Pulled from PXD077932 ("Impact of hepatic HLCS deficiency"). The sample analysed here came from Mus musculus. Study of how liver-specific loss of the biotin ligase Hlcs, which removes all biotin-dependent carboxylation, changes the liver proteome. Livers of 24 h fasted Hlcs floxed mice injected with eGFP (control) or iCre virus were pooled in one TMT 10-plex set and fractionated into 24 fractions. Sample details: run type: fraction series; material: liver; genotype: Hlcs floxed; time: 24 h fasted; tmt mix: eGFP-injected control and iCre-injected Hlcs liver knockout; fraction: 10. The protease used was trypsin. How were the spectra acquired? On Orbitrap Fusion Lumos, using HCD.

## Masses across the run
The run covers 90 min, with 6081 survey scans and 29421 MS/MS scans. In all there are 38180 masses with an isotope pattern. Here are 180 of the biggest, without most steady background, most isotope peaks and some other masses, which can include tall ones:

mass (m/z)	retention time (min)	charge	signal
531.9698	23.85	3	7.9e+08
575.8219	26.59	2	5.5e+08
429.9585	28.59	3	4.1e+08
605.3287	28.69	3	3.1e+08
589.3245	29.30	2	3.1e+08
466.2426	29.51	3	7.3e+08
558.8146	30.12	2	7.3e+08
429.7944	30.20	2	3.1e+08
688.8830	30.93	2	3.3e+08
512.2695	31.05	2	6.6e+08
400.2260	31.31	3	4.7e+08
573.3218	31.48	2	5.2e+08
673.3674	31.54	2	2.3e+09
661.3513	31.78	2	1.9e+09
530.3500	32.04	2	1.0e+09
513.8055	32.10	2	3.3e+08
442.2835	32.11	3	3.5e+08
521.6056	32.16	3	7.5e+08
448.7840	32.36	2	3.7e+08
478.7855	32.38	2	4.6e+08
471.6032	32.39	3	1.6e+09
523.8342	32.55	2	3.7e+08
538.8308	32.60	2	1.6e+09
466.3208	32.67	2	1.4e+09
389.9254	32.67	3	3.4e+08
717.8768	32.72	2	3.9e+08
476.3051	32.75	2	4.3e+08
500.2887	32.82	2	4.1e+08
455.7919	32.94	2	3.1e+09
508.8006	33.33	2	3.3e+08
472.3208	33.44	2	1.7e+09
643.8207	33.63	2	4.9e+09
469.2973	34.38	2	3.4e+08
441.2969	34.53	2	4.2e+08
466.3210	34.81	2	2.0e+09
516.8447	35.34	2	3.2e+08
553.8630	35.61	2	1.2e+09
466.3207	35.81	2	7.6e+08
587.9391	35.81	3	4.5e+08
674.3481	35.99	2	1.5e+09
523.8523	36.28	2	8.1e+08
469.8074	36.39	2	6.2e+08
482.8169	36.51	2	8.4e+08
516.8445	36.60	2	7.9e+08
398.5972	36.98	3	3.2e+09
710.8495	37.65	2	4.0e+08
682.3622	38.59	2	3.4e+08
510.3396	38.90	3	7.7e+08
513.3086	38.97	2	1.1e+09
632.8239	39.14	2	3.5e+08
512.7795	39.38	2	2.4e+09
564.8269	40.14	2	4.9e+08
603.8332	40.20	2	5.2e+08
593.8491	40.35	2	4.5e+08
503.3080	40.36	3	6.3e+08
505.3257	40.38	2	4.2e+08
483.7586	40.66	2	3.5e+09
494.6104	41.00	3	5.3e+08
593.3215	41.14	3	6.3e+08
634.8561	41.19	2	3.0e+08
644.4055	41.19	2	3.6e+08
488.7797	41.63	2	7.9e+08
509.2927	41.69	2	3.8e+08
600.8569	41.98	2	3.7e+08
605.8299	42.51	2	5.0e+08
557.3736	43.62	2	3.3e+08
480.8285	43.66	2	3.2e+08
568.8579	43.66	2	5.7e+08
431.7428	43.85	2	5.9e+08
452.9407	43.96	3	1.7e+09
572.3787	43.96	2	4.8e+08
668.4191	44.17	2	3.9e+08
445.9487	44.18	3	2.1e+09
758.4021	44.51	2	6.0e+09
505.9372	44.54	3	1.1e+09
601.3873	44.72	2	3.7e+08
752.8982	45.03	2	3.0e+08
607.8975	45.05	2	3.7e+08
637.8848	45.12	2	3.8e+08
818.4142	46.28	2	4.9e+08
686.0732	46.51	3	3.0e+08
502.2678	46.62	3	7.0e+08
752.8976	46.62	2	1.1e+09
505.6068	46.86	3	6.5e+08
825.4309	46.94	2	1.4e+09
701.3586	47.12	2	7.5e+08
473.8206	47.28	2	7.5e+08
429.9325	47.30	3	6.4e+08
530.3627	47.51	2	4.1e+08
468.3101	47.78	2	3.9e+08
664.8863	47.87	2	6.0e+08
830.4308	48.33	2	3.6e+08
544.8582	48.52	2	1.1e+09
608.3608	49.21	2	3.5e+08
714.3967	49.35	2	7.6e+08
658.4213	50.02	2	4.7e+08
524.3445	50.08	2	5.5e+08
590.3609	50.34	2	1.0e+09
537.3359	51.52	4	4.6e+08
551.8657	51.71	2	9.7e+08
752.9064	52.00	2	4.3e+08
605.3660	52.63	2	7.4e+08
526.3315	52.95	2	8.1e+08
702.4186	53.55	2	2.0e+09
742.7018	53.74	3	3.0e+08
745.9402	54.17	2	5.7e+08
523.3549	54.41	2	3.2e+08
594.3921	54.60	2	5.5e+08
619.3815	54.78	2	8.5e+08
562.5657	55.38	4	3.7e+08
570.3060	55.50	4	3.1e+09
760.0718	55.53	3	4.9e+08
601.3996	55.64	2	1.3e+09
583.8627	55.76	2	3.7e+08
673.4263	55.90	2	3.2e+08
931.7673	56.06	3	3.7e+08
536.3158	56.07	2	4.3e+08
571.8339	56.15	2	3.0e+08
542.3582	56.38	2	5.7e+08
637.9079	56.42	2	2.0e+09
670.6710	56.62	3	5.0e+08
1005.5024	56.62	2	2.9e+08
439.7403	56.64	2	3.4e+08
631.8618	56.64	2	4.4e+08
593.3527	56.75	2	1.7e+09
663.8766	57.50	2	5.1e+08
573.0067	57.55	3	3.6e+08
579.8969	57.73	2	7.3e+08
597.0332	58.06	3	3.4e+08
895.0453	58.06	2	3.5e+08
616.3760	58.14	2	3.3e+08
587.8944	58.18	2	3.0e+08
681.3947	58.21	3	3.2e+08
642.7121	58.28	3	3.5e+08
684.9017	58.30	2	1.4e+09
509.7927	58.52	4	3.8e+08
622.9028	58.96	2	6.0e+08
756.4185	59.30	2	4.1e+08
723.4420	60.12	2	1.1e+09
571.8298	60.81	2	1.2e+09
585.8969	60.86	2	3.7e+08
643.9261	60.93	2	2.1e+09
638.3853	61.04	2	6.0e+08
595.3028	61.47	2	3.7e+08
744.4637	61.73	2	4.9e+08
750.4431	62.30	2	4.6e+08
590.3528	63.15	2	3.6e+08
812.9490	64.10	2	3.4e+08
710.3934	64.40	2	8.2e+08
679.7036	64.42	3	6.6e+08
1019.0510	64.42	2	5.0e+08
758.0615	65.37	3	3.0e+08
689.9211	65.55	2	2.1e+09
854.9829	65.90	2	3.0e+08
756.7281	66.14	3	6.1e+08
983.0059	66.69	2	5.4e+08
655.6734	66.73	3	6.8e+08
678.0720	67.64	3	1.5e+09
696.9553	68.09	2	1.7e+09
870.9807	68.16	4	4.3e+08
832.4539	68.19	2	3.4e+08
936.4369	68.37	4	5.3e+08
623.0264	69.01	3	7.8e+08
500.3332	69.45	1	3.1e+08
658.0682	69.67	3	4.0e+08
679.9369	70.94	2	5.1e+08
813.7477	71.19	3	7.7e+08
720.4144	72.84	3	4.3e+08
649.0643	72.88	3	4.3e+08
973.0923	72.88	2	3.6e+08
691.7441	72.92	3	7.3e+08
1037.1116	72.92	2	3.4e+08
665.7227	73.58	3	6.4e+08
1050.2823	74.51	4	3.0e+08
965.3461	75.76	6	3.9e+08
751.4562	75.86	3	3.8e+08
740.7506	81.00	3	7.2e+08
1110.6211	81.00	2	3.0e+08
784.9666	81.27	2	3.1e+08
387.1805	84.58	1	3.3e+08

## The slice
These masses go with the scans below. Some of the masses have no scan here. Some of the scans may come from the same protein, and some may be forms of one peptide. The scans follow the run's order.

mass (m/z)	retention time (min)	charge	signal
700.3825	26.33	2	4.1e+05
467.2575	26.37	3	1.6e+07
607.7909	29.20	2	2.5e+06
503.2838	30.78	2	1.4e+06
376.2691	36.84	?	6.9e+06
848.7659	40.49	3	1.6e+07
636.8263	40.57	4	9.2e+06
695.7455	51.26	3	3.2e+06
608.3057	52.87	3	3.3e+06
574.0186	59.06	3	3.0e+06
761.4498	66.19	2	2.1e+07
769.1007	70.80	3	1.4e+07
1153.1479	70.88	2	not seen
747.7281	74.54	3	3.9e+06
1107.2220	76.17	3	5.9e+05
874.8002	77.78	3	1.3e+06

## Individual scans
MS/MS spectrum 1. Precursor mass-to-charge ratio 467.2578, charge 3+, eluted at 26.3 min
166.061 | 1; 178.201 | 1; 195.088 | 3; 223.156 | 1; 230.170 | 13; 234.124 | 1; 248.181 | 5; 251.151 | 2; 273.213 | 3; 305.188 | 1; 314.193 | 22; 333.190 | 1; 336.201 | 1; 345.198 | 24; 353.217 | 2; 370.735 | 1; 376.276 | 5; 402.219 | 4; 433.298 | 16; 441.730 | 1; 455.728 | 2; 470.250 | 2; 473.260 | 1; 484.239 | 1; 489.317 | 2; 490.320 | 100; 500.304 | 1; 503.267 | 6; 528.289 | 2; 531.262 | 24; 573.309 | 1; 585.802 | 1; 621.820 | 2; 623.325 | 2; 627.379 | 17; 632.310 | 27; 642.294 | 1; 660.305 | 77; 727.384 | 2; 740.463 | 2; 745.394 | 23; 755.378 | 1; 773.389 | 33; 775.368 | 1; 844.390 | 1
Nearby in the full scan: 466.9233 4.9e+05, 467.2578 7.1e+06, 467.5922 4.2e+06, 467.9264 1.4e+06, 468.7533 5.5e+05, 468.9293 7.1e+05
What it could be:
#1 (tmt)-N(deam)GEELHGGK(tmt), probability 99%
Peak assignments: int HG (195.088); int LH-CO (223.156); cleaved tag (230.170); int LH (251.151); y4²⁺ (314.193); b1 (345.198); y5²⁺ (370.735); y1 (376.276); b2 (402.219); y2 (433.298); b6²⁺ (455.728); b7²⁺ (484.239); y3 (490.320); a3 (503.267); y8²⁺ (528.289); b3 (531.262); y4 (627.379); a4 (632.310); b4-H2O (642.294); b4 (660.305); y5 (740.463); a5 (745.394); b5-H2O (755.378); b5 (773.389)

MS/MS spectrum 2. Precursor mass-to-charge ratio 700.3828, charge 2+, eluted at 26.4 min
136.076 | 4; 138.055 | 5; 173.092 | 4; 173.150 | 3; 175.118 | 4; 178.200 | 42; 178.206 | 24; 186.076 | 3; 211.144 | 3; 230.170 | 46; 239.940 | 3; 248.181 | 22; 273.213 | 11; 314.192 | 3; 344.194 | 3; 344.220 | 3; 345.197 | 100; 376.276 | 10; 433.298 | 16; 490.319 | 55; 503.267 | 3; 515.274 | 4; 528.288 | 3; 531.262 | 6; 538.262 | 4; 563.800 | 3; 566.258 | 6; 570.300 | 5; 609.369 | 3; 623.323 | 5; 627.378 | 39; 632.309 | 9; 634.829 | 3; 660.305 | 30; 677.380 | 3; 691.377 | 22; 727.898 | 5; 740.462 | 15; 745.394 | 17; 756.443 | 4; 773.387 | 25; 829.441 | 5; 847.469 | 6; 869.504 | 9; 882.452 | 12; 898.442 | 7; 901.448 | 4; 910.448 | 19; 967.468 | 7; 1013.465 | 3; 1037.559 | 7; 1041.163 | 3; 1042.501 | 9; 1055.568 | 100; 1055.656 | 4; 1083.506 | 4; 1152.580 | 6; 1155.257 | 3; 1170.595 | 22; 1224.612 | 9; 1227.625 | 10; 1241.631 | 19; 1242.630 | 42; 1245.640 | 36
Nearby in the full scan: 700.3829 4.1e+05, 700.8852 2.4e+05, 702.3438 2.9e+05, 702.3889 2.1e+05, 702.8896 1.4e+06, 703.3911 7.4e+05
Same neutral mass as scan 1, in a different charge state and at about the same time. Recurring here: that scan's b5, y1, y2, y3, y4, y4²⁺, y5 and y8²⁺.
What it could be:
#1 (tmt)-N(deam)GEELHGGK(tmt), probability 99%
Peak assignments: cleaved tag (230.170); y4²⁺ (314.192); b1 (345.197); y1 (376.276); y2 (433.298); y3 (490.319); a3 (503.267); y8²⁺ (528.288); b3 (531.262); y4-H2O (609.369); y4 (627.378); a4 (632.309); b4 (660.305); precursor-H2O²⁺ (691.377); y5 (740.462); a5 (745.394); b5 (773.387); y6 (869.504); a6 (882.452); b6 (910.448); b7 (967.468); y8-H2O (1037.559); y8 (1055.568)

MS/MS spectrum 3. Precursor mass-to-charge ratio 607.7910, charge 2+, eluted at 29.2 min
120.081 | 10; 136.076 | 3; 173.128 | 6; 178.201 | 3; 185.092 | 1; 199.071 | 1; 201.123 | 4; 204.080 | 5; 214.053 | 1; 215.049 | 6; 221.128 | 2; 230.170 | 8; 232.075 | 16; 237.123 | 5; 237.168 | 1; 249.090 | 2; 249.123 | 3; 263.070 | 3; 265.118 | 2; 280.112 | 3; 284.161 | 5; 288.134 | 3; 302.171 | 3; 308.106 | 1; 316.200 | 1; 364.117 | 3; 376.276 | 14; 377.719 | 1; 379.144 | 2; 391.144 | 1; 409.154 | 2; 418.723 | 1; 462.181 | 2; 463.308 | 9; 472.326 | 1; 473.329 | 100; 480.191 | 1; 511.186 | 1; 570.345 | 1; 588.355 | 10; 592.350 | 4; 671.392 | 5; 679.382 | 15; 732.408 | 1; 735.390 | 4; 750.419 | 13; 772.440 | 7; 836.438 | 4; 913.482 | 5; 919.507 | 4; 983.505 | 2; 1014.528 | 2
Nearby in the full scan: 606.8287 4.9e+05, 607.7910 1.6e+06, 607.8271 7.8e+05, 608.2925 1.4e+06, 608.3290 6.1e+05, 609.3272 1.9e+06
What it could be:
#1 AC(cam)FTM(ox)DPK(tmt), probability 99%
Peak assignments: F immonium (120.081); a2 (204.080); int FT-CO (221.128); cleaved tag (230.170); b2 (232.075); int TM(ox) (249.090); int FT (249.123); int M(ox)D (263.070); int C(cam)F-CO (280.112); int C(cam)F (308.106); int TM(ox)D (364.117); y1 (376.276); b3 (379.144); int C(cam)FT-H2O (391.144); int C(cam)FT (409.154); y5²⁺ (418.723); b4-H2O (462.181); y2 (473.329); b4 (480.191); int FTM(ox)D (511.186); y3-H2O (570.345); y3 (588.355); y4-CH4SO (671.392); y4 (735.390); y5-CH4SO (772.440); y5 (836.438); y6-CH4SO (919.507); y6 (983.505)

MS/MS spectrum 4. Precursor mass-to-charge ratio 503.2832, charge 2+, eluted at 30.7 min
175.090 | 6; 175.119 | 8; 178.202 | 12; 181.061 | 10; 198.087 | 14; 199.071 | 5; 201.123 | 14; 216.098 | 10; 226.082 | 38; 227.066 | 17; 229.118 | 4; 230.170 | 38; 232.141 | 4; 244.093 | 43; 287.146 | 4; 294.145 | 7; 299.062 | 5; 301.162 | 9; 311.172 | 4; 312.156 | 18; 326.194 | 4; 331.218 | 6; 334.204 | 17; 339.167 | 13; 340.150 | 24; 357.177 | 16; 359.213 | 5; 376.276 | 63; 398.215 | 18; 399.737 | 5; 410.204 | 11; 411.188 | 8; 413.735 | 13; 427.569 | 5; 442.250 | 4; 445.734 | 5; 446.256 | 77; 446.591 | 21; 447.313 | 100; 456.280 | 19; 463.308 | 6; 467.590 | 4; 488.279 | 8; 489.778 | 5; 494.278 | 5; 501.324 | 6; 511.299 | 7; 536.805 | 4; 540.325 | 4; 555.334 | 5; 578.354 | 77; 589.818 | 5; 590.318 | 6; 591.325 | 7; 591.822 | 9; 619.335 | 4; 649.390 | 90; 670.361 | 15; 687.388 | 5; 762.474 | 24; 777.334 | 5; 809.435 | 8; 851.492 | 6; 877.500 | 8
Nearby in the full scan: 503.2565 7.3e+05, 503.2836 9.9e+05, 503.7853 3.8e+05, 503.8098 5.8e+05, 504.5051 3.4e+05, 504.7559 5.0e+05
What it could be:
#1 QDIAMAK(tmt), probability 99%
Peak assignments: int DI-CO (201.123); a2 (216.098); b2-H2O (226.082); b2-NH3 (227.066); int DI (229.118); cleaved tag (230.170); b2 (244.093); b3-H2O (339.167); b3-NH3 (340.150); b3 (357.177); y1 (376.276); b4-H2O (410.204); b4-NH3 (411.188); y2 (447.313); precursor-H2O²⁺ (494.278); y3 (578.354); y4 (649.390); y5 (762.474); y6 (877.500)

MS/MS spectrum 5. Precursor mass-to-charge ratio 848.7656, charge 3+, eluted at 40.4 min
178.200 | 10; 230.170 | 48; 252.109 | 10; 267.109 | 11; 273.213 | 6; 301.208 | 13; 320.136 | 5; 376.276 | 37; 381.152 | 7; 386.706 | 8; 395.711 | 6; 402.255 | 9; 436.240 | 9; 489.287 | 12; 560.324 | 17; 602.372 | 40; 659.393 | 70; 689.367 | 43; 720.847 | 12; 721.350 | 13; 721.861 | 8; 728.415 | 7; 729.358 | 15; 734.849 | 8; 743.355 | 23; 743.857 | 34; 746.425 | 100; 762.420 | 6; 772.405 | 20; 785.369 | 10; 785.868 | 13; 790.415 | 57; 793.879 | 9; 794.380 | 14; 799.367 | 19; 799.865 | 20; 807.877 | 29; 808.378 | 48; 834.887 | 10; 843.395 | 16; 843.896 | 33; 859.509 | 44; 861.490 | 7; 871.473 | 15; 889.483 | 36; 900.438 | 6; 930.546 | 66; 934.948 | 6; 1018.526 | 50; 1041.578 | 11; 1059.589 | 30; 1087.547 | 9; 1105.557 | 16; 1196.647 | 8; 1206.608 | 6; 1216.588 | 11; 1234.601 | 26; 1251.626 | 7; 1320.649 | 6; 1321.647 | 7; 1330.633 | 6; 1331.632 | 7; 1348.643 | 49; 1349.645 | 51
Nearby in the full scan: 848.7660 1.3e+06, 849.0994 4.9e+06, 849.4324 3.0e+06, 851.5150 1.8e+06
What it could be:
#1 (tmt)-ATSAETVESENHEALSGPEK(tmt), probability 99%
Peak assignments: cleaved tag (230.170); int NH (252.109); int HE (267.109); a1 (273.213); b1 (301.208); y1 (376.276); int ENH (381.152); b2 (402.255); b3 (489.287); b4 (560.324); y3 (602.372); y4 (659.393); b5 (689.367); y5-H2O (728.415); b12-NH3²⁺ (734.849); b12²⁺ (743.355); b12²⁺ isotope (743.857); y5 (746.425); a6 (762.420); b6-H2O (772.405); b6 (790.415); b13-NH3²⁺ (799.367); b13-NH3²⁺ isotope (799.865); b13²⁺ (807.877); b13²⁺ isotope (808.378); b14-NH3²⁺ (834.887); b14²⁺ (843.395); y6 (859.509); a7 (861.490); b7-H2O (871.473); b7 (889.483); y7 (930.546); b16-NH3²⁺ (934.948); b8 (1018.526); y8-H2O (1041.578); y8 (1059.589); b9-H2O (1087.547); b9 (1105.557); y9 (1196.647); a10 (1206.608); b10-H2O (1216.588); b10 (1234.601); a11 (1320.649); a11 isotope (1321.647); b11-H2O (1330.633); b11-H2O isotope (1331.632); b11 (1348.643); b11 isotope (1349.645)

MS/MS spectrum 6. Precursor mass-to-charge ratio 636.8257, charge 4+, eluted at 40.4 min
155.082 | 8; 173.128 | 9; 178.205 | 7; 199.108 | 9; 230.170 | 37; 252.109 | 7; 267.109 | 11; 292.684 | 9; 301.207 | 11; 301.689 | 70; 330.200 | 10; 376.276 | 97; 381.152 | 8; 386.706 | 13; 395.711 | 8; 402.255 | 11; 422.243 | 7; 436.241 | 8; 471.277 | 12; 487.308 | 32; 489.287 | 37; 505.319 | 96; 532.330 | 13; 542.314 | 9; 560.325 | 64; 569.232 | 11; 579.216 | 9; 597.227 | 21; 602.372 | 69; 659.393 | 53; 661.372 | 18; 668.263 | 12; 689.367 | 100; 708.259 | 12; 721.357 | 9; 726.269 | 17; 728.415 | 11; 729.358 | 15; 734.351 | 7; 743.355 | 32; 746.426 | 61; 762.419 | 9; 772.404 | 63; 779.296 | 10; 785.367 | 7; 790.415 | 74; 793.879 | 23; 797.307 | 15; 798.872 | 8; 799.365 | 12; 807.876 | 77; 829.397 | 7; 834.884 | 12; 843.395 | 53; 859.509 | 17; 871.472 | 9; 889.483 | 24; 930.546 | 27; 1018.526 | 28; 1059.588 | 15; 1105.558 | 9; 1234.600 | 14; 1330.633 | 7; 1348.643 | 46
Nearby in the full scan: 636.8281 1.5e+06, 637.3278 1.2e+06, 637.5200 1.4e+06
Same neutral mass as scan 5, in a different charge state and at about the same time. Shared peaks include scan 5's b14²⁺, y1, y3, y4, y5, y6, y7 and y8.
What it could be:
#1 (tmt)-ATSAETVESENHEALSGPEK(tmt), probability 99%
Peak assignments: int GP (155.082); cleaved tag (230.170); int NH (252.109); int HE (267.109); y3-H2O²⁺ (292.684); b1 (301.207); y3²⁺ (301.689); y4²⁺ (330.200); y1 (376.276); int ENH (381.152); b2 (402.255); b3-H2O (471.277); y2-H2O (487.308); b3 (489.287); y2 (505.319); a4 (532.330); b4-H2O (542.314); b4 (560.325); y3 (602.372); y4 (659.393); a5 (661.372); b5 (689.367); y5-H2O (728.415); b12-H2O²⁺ (734.351); b12²⁺ (743.355); y5 (746.426); a6 (762.419); b6-H2O (772.404); b6 (790.415); b13-H2O²⁺ (798.872); b13-NH3²⁺ (799.365); b13²⁺ (807.876); b14-NH3²⁺ (834.884); b14²⁺ (843.395); y6 (859.509); b7-H2O (871.472); b7 (889.483); y7 (930.546); b8 (1018.526); y8 (1059.588); b9 (1105.558); b10 (1234.600); b11-H2O (1330.633); b11 (1348.643)

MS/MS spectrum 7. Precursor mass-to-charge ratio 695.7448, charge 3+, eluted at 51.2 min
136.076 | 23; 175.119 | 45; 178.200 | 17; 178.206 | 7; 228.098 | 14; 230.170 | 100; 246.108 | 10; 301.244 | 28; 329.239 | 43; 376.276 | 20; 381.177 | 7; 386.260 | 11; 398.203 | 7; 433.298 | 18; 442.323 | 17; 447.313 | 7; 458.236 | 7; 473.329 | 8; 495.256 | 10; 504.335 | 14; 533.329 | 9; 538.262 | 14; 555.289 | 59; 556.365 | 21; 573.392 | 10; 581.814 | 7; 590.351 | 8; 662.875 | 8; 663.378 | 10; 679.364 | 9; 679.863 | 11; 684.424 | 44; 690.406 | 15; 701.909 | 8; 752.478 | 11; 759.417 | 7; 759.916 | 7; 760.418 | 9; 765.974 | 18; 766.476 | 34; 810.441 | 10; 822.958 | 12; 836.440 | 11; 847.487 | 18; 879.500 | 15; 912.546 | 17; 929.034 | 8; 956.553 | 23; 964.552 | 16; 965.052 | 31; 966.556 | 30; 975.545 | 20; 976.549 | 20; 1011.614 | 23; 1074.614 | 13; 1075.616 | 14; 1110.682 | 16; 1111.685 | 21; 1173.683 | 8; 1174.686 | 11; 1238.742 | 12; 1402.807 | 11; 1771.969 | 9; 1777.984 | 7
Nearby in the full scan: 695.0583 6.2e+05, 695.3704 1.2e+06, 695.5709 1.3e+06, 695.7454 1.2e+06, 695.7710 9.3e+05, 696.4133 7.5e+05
What it could be:
#1 (tmt)-VINQYQVVK(tmt)PPADR, probability 99%
Peak assignments: Y immonium (136.076); y1 (175.119); cleaved tag (230.170); a1 (301.244); b1 (329.239); int PPAD (381.177); b2 (442.323); y4 (458.236); y5-NH3 (538.262); y5 (555.289); b3 (556.365); b4 (684.424); b9²⁺ (765.974); b5 (847.487); y6 (912.546); b6 (975.545); b6 isotope (976.549); y7 (1011.614); b7 (1074.614); b7 isotope (1075.616); y8 (1110.682); y8 isotope (1111.685); b8 (1173.683); b8 isotope (1174.686); y9 (1238.742)

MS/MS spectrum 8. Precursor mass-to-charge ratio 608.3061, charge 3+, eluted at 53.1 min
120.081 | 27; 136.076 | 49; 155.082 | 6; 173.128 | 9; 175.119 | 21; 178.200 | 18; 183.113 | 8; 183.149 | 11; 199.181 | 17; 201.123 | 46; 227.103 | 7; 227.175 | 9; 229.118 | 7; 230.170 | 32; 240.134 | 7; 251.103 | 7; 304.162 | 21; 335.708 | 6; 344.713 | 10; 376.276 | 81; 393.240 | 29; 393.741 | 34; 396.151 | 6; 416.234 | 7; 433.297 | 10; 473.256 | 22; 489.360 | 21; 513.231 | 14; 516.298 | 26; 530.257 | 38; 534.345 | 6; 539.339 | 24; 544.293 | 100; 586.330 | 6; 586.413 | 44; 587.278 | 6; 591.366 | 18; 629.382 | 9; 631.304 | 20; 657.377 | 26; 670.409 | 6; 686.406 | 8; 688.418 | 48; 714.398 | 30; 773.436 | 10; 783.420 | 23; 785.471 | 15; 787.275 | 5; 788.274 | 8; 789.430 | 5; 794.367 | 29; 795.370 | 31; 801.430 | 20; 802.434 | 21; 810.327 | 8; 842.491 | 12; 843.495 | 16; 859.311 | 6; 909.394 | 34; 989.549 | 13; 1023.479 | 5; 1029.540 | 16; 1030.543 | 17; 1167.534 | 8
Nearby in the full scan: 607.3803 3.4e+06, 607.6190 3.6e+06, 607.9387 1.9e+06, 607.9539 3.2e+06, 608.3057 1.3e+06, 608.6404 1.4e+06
What it could be:
#1 (tmt)-GEGAIGSLDYTPEER, probability 99%
Peak assignments: Y immonium (136.076); y1 (175.119); cleaved tag (230.170); y2 (304.162); b2 (416.234); b3 (473.256); y4-NH3 (513.231); a4 (516.298); y4 (530.257); b4 (544.293); a5 (629.382); y5 (631.304); b5 (657.377); a6 (686.406); b6 (714.398); a7 (773.436); b7-H2O (783.420); y6 (794.367); b7 (801.430); y7 (909.394); b9 (1029.540); b9 isotope (1030.543)

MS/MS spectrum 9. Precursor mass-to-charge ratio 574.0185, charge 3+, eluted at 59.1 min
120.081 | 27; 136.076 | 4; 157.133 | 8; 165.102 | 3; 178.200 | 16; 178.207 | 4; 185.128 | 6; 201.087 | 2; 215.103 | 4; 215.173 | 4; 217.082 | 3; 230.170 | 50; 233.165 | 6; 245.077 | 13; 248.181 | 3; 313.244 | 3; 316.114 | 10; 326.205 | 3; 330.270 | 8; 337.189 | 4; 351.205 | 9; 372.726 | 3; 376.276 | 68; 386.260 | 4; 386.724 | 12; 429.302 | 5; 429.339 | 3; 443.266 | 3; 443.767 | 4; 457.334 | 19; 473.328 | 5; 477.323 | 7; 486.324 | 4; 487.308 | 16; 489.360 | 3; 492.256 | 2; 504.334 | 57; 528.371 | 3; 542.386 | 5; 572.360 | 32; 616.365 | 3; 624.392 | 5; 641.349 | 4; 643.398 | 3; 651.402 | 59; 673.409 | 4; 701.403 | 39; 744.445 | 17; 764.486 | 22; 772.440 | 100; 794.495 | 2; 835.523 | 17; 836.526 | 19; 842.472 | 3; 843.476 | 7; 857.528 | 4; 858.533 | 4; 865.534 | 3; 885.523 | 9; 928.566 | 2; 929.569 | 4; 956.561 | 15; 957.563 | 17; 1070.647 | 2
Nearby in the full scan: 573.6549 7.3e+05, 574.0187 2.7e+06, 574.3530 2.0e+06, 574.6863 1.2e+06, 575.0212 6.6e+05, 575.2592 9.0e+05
What it could be:
#1 K(tmt)VDEAIALFQK(tmt), probability 98%
Peak assignments: F immonium (120.081); int AI-CO (157.133); int AI (185.128); int EA (201.087); int VD (215.103); int DE-CO (217.082); cleaved tag (230.170); int DE (245.077); int DEA (316.114); y3²⁺ (326.205); a1 (330.270); b4²⁺ (351.205); y1 (376.276); b5²⁺ (386.724); a2 (429.339); b6²⁺ (443.266); b2 (457.334); y2-H2O (486.324); y2-NH3 (487.308); y2 (504.334); b3 (572.360); y3 (651.402); a4 (673.409); b4 (701.403); a5 (744.445); y4 (764.486); b5 (772.440); y5 (835.523); a6 (857.528); a6 isotope (858.533); b6 (885.523); a7 (928.566); b7 (956.561); b7 isotope (957.563)

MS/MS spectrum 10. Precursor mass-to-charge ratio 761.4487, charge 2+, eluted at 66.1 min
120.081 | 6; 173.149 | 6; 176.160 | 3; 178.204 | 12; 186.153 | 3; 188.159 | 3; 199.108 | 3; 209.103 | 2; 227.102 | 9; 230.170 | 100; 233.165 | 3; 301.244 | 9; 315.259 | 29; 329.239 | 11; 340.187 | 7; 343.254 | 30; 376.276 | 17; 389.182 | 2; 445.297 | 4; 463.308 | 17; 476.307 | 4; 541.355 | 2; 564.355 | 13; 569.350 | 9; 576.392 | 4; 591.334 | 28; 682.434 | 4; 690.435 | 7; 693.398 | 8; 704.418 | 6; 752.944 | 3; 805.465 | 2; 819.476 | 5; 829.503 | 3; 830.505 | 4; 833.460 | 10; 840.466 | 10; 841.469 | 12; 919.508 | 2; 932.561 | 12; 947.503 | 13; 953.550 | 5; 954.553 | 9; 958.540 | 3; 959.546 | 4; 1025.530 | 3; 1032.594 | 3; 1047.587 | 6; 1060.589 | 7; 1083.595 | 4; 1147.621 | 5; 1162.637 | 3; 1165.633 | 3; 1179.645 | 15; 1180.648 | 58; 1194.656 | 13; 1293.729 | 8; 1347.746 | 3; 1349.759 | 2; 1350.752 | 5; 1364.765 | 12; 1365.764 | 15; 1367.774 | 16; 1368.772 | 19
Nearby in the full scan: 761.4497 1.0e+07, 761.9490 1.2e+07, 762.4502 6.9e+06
What it could be:
#1 (tmt)-LPELFETSK(tmt), probability 99%
Peak assignments: F immonium (120.081); cleaved tag (230.170); a1 (315.259); int PEL (340.187); b1 (343.254); y1 (376.276); y2-H2O (445.297); y2 (463.308); a3 (541.355); y3 (564.355); b3 (569.350); b4 (682.434); y4 (693.398); precursor-NH3²⁺ (752.944); b5 (829.503); y5 (840.466); y6 (953.550); b6 (958.540); y8 (1179.645)

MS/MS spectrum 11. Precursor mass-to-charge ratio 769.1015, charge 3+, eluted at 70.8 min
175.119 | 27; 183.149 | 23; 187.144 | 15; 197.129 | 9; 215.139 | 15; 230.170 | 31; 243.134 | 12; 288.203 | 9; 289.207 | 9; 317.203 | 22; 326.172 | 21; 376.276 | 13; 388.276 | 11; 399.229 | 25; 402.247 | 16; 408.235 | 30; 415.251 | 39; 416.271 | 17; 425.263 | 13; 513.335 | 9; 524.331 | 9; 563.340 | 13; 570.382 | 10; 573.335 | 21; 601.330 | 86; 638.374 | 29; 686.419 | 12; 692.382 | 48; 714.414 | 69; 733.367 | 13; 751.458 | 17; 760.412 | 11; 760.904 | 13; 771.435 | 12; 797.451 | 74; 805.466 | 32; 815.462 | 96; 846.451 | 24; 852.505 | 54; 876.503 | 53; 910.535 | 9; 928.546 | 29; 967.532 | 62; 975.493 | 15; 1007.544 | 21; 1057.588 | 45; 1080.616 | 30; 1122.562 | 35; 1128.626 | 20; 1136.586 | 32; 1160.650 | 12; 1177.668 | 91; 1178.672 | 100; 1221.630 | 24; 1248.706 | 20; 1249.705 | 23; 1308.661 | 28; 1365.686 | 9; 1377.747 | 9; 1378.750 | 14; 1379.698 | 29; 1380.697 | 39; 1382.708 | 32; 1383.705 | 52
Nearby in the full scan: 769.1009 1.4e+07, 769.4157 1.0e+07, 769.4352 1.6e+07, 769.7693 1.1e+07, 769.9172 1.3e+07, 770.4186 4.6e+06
What it could be:
#1 (tmt)-GQWLTLEAPLDTINVHLR, probability 99%
Peak assignments: y1 (175.119); int LT-CO (187.144); int LT-H2O (197.129); int LT (215.139); cleaved tag (230.170); int LE (243.134); y2 (288.203); int PLD (326.172); y3-NH3 (408.235); b2 (415.251); y3 (425.263); y4 (524.331); a3 (573.335); b3 (601.330); y5 (638.374); a4 (686.419); b4 (714.414); y6 (751.458); b5-H2O (797.451); b5 (815.462); y7 (852.505); b6-H2O (910.535); b6 (928.546); y8 (967.532); b7 (1057.588); y9 (1080.616); b8 (1128.626); y10-NH3 (1160.650); y10 (1177.668); y10 isotope (1178.672); y11 (1248.706); y11 isotope (1249.705); y12 (1377.747); y12 isotope (1378.750)

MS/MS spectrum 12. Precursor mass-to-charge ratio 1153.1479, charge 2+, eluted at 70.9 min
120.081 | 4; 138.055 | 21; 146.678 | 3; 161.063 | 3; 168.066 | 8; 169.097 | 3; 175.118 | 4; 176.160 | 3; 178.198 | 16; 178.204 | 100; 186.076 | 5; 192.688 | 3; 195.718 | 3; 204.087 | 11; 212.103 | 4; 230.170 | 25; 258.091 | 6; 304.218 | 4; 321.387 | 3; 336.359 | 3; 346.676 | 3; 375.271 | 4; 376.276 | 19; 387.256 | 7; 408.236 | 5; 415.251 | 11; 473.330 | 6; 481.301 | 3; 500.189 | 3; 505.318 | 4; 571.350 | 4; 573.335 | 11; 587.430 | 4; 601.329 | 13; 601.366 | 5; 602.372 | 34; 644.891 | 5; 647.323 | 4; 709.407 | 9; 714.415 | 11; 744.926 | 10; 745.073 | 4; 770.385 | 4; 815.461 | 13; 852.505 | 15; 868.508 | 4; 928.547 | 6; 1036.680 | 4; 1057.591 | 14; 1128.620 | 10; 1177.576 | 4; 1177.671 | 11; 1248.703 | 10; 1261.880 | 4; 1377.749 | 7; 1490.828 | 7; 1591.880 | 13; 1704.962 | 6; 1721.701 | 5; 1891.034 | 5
Same neutral mass as scan 11, at another charge and at about the same time. Recurring here: scan 11's b6, b7, b8, y1, y7, y10, y11 and y12.
What it could be:
#1 (tmt)-GQWLTLEAPLDTINVHLR, probability 99%
Peak assignments: y1 (175.118); cleaved tag (230.170); a2 (387.256); y3-NH3 (408.236); b2 (415.251); a3 (573.335); b3 (601.329); b4 (714.415); b5 (815.461); y7 (852.505); b6 (928.547); b7 (1057.591); b8 (1128.620); y10 (1177.671); y11 (1248.703); y12 (1377.749); y13 (1490.828); y14 (1591.880); y15 (1704.962); y16 (1891.034)

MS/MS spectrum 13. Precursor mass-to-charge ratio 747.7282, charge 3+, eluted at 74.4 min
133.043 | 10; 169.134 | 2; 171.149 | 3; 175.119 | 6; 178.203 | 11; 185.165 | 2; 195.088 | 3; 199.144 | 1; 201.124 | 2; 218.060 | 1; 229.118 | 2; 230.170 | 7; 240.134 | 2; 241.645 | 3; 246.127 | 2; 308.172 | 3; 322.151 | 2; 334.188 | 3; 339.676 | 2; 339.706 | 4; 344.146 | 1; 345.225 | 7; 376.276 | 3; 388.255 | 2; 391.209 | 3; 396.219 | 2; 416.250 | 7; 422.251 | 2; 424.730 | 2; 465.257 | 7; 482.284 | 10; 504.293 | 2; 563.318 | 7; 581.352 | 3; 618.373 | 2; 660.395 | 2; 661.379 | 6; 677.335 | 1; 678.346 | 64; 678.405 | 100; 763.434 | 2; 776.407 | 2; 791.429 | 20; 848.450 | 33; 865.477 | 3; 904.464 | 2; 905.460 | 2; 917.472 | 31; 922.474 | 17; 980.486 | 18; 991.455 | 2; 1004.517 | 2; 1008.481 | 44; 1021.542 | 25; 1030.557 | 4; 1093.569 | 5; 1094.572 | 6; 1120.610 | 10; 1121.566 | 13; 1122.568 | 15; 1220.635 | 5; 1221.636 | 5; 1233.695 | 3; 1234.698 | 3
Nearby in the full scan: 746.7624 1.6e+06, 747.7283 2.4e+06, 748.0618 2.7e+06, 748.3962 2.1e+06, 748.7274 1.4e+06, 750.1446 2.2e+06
What it could be:
#1 (tmt)-WFDIGC(cam)LVVEDPVHGIR, probability 99%
Peak assignments: C(cam) immonium (133.043); int VV-CO (171.149); y1 (175.119); int HG (195.088); int VV (199.144); int DI-CO (201.124); int GC(cam) (218.060); int DI (229.118); cleaved tag (230.170); y4²⁺ (241.645); int HGI (308.172); int PVH (334.188); y6²⁺ (339.706); int VED (344.146); y3 (345.225); a1 (388.255); int PVHG (391.209); b1 (416.250); y4-NH3 (465.257); y4 (482.284); int PVHGI (504.293); b2 (563.318); y5 (581.352); y6-NH3 (661.379); b3 (678.346); y6 (678.405); a4 (763.434); y7-NH3 (776.407); b4 (791.429); b5 (848.450); y8-H2O (904.464); y8-H2O isotope (905.460); y8 (922.474); a6 (980.486); y9-NH3 (1004.517); b6 (1008.481); y9 (1021.542); a7 (1093.569); a7 isotope (1094.572); y10 (1120.610); b7 (1121.566); b7 isotope (1122.568); b8 (1220.635); b8 isotope (1221.636); y11 (1233.695); y11 isotope (1234.698)

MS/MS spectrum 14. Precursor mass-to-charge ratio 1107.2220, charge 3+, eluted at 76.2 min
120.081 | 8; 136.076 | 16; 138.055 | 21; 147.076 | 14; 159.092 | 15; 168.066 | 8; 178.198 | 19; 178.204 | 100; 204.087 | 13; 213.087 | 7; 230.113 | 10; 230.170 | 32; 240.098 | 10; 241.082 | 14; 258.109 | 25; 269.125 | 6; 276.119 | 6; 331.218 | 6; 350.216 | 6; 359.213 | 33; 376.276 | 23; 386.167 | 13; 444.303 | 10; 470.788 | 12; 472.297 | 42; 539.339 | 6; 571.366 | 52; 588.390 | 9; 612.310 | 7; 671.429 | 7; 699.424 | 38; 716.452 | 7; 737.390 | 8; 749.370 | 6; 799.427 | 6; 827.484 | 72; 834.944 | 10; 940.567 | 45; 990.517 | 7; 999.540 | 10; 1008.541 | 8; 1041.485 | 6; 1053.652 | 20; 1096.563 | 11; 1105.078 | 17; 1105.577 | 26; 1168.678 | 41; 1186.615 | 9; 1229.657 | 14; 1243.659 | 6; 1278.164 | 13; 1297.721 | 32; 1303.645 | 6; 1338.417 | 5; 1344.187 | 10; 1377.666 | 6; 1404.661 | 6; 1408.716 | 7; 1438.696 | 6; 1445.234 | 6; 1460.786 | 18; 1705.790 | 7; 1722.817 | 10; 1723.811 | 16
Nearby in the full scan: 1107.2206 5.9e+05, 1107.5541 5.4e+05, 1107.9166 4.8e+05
What it could be:
#1 (tmt)-EIVQQLIDEYHAATRPDYISWGTQEQ, probability 99%
Peak assignments: Y immonium (136.076); y1 (147.076); W immonium (159.092); int PD (213.087); int TQ (230.113); cleaved tag (230.170); y2-H2O (258.109); y2 (276.119); a1 (331.218); b1 (359.213); y3-H2O (386.167); a2 (444.303); b2 (472.297); b3 (571.366); a4 (671.429); b4 (699.424); b11²⁺ (799.427); b5 (827.484); b12²⁺ (834.944); b6 (940.567); b15-NH3²⁺ (990.517); b7 (1053.652); b17-NH3²⁺ (1096.563); b17²⁺ (1105.078); b17²⁺ isotope (1105.577); b8 (1168.678); b18²⁺ (1186.615); b20-NH3²⁺ (1278.164); b9 (1297.721); b10 (1460.786); y15-NH3 (1705.790); y15 (1722.817); y15 isotope (1723.811)

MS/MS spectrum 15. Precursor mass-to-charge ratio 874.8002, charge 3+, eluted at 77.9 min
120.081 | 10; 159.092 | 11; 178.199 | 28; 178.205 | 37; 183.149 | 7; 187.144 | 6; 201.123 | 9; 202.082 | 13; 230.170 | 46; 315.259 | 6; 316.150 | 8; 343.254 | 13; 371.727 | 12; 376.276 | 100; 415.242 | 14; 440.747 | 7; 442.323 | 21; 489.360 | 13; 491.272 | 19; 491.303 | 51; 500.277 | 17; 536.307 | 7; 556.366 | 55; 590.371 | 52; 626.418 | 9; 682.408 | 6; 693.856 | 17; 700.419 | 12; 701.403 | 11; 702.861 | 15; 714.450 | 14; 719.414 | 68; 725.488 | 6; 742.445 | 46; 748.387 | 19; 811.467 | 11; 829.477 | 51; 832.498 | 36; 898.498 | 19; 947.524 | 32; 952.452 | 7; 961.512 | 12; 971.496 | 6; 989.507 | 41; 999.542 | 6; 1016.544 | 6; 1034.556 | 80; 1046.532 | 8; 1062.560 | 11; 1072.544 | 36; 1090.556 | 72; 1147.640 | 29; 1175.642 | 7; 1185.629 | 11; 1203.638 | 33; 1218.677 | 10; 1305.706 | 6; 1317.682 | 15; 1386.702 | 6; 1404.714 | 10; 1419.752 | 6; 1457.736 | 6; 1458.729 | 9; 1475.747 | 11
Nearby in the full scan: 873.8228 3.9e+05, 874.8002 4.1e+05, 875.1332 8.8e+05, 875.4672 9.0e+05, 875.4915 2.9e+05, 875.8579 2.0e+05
What it could be:
#1 (tmt)-LVNWSC(cam)TLNSAISDIEVDK(tmt), probability 99%
Peak assignments: W immonium (159.092); int IS (201.123); int NS (202.082); cleaved tag (230.170); a1 (315.259); int ISD (316.150); b1 (343.254); y1 (376.276); b2 (442.323); y2 (491.303); b3 (556.366); y3 (590.371); y4-H2O (701.403); a4 (714.450); y4 (719.414); b4 (742.445); b5-H2O (811.467); b5 (829.477); y5 (832.498); y6 (947.524); a6 (961.512); b6-H2O (971.496); b6 (989.507); y7-H2O (1016.544); y7 (1034.556); a7 (1062.560); b7-H2O (1072.544); b7 (1090.556); y8 (1147.640); a8 (1175.642); b8-H2O (1185.629); b8 (1203.638); y9 (1218.677); y10 (1305.706); b9 (1317.682); b10-H2O (1386.702); b10 (1404.714); y11 (1419.752); b11-H2O (1457.736); b11-NH3 (1458.729); b11 (1475.747)

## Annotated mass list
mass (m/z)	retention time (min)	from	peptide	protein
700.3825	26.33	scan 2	(tmt)-N(deam)GEELHGGK(tmt)	Vps35
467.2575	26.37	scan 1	(tmt)-N(deam)GEELHGGK(tmt)	Vps35
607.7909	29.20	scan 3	AC(cam)FTM(ox)DPK(tmt)	Vars1
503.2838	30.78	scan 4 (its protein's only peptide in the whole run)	QDIAMAK(tmt)	Srprb (rests on one peptide)
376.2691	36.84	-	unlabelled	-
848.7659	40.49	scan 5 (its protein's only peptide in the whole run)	(tmt)-ATSAETVESENHEALSGPEK(tmt)	Mindy1 (rests on one peptide)
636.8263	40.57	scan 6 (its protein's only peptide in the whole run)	(tmt)-ATSAETVESENHEALSGPEK(tmt)	Mindy1 (rests on one peptide)
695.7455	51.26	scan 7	(tmt)-VINQYQVVK(tmt)PPADR	Usp10
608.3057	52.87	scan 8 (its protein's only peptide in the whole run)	(tmt)-GEGAIGSLDYTPEER	Ube2j1 (rests on one peptide)
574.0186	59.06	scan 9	K(tmt)VDEAIALFQK(tmt)	Vars1
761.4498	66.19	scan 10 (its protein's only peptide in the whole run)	(tmt)-LPELFETSK(tmt)	Igbp1 (rests on one peptide)
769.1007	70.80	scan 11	(tmt)-GQWLTLEAPLDTINVHLR	Gaa
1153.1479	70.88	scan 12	(tmt)-GQWLTLEAPLDTINVHLR	Gaa
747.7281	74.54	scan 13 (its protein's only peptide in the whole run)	(tmt)-WFDIGC(cam)LVVEDPVHGIR	Prrc1 (rests on one peptide)
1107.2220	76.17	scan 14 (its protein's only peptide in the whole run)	(tmt)-EIVQQLIDEYHAATRPDYISWGTQEQ	Tubg1 (rests on one peptide)
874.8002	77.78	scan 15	(tmt)-LVNWSC(cam)TLNSAISDIEVDK(tmt)	Vars1

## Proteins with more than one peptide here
- Scans 3, 9 and 15: 3 peptides of Valine--tRNA ligase (Vars1, Q9Z1Q9). These scans cover residues 442-449, 473-491 and 1251-1261 of its 1263 residues.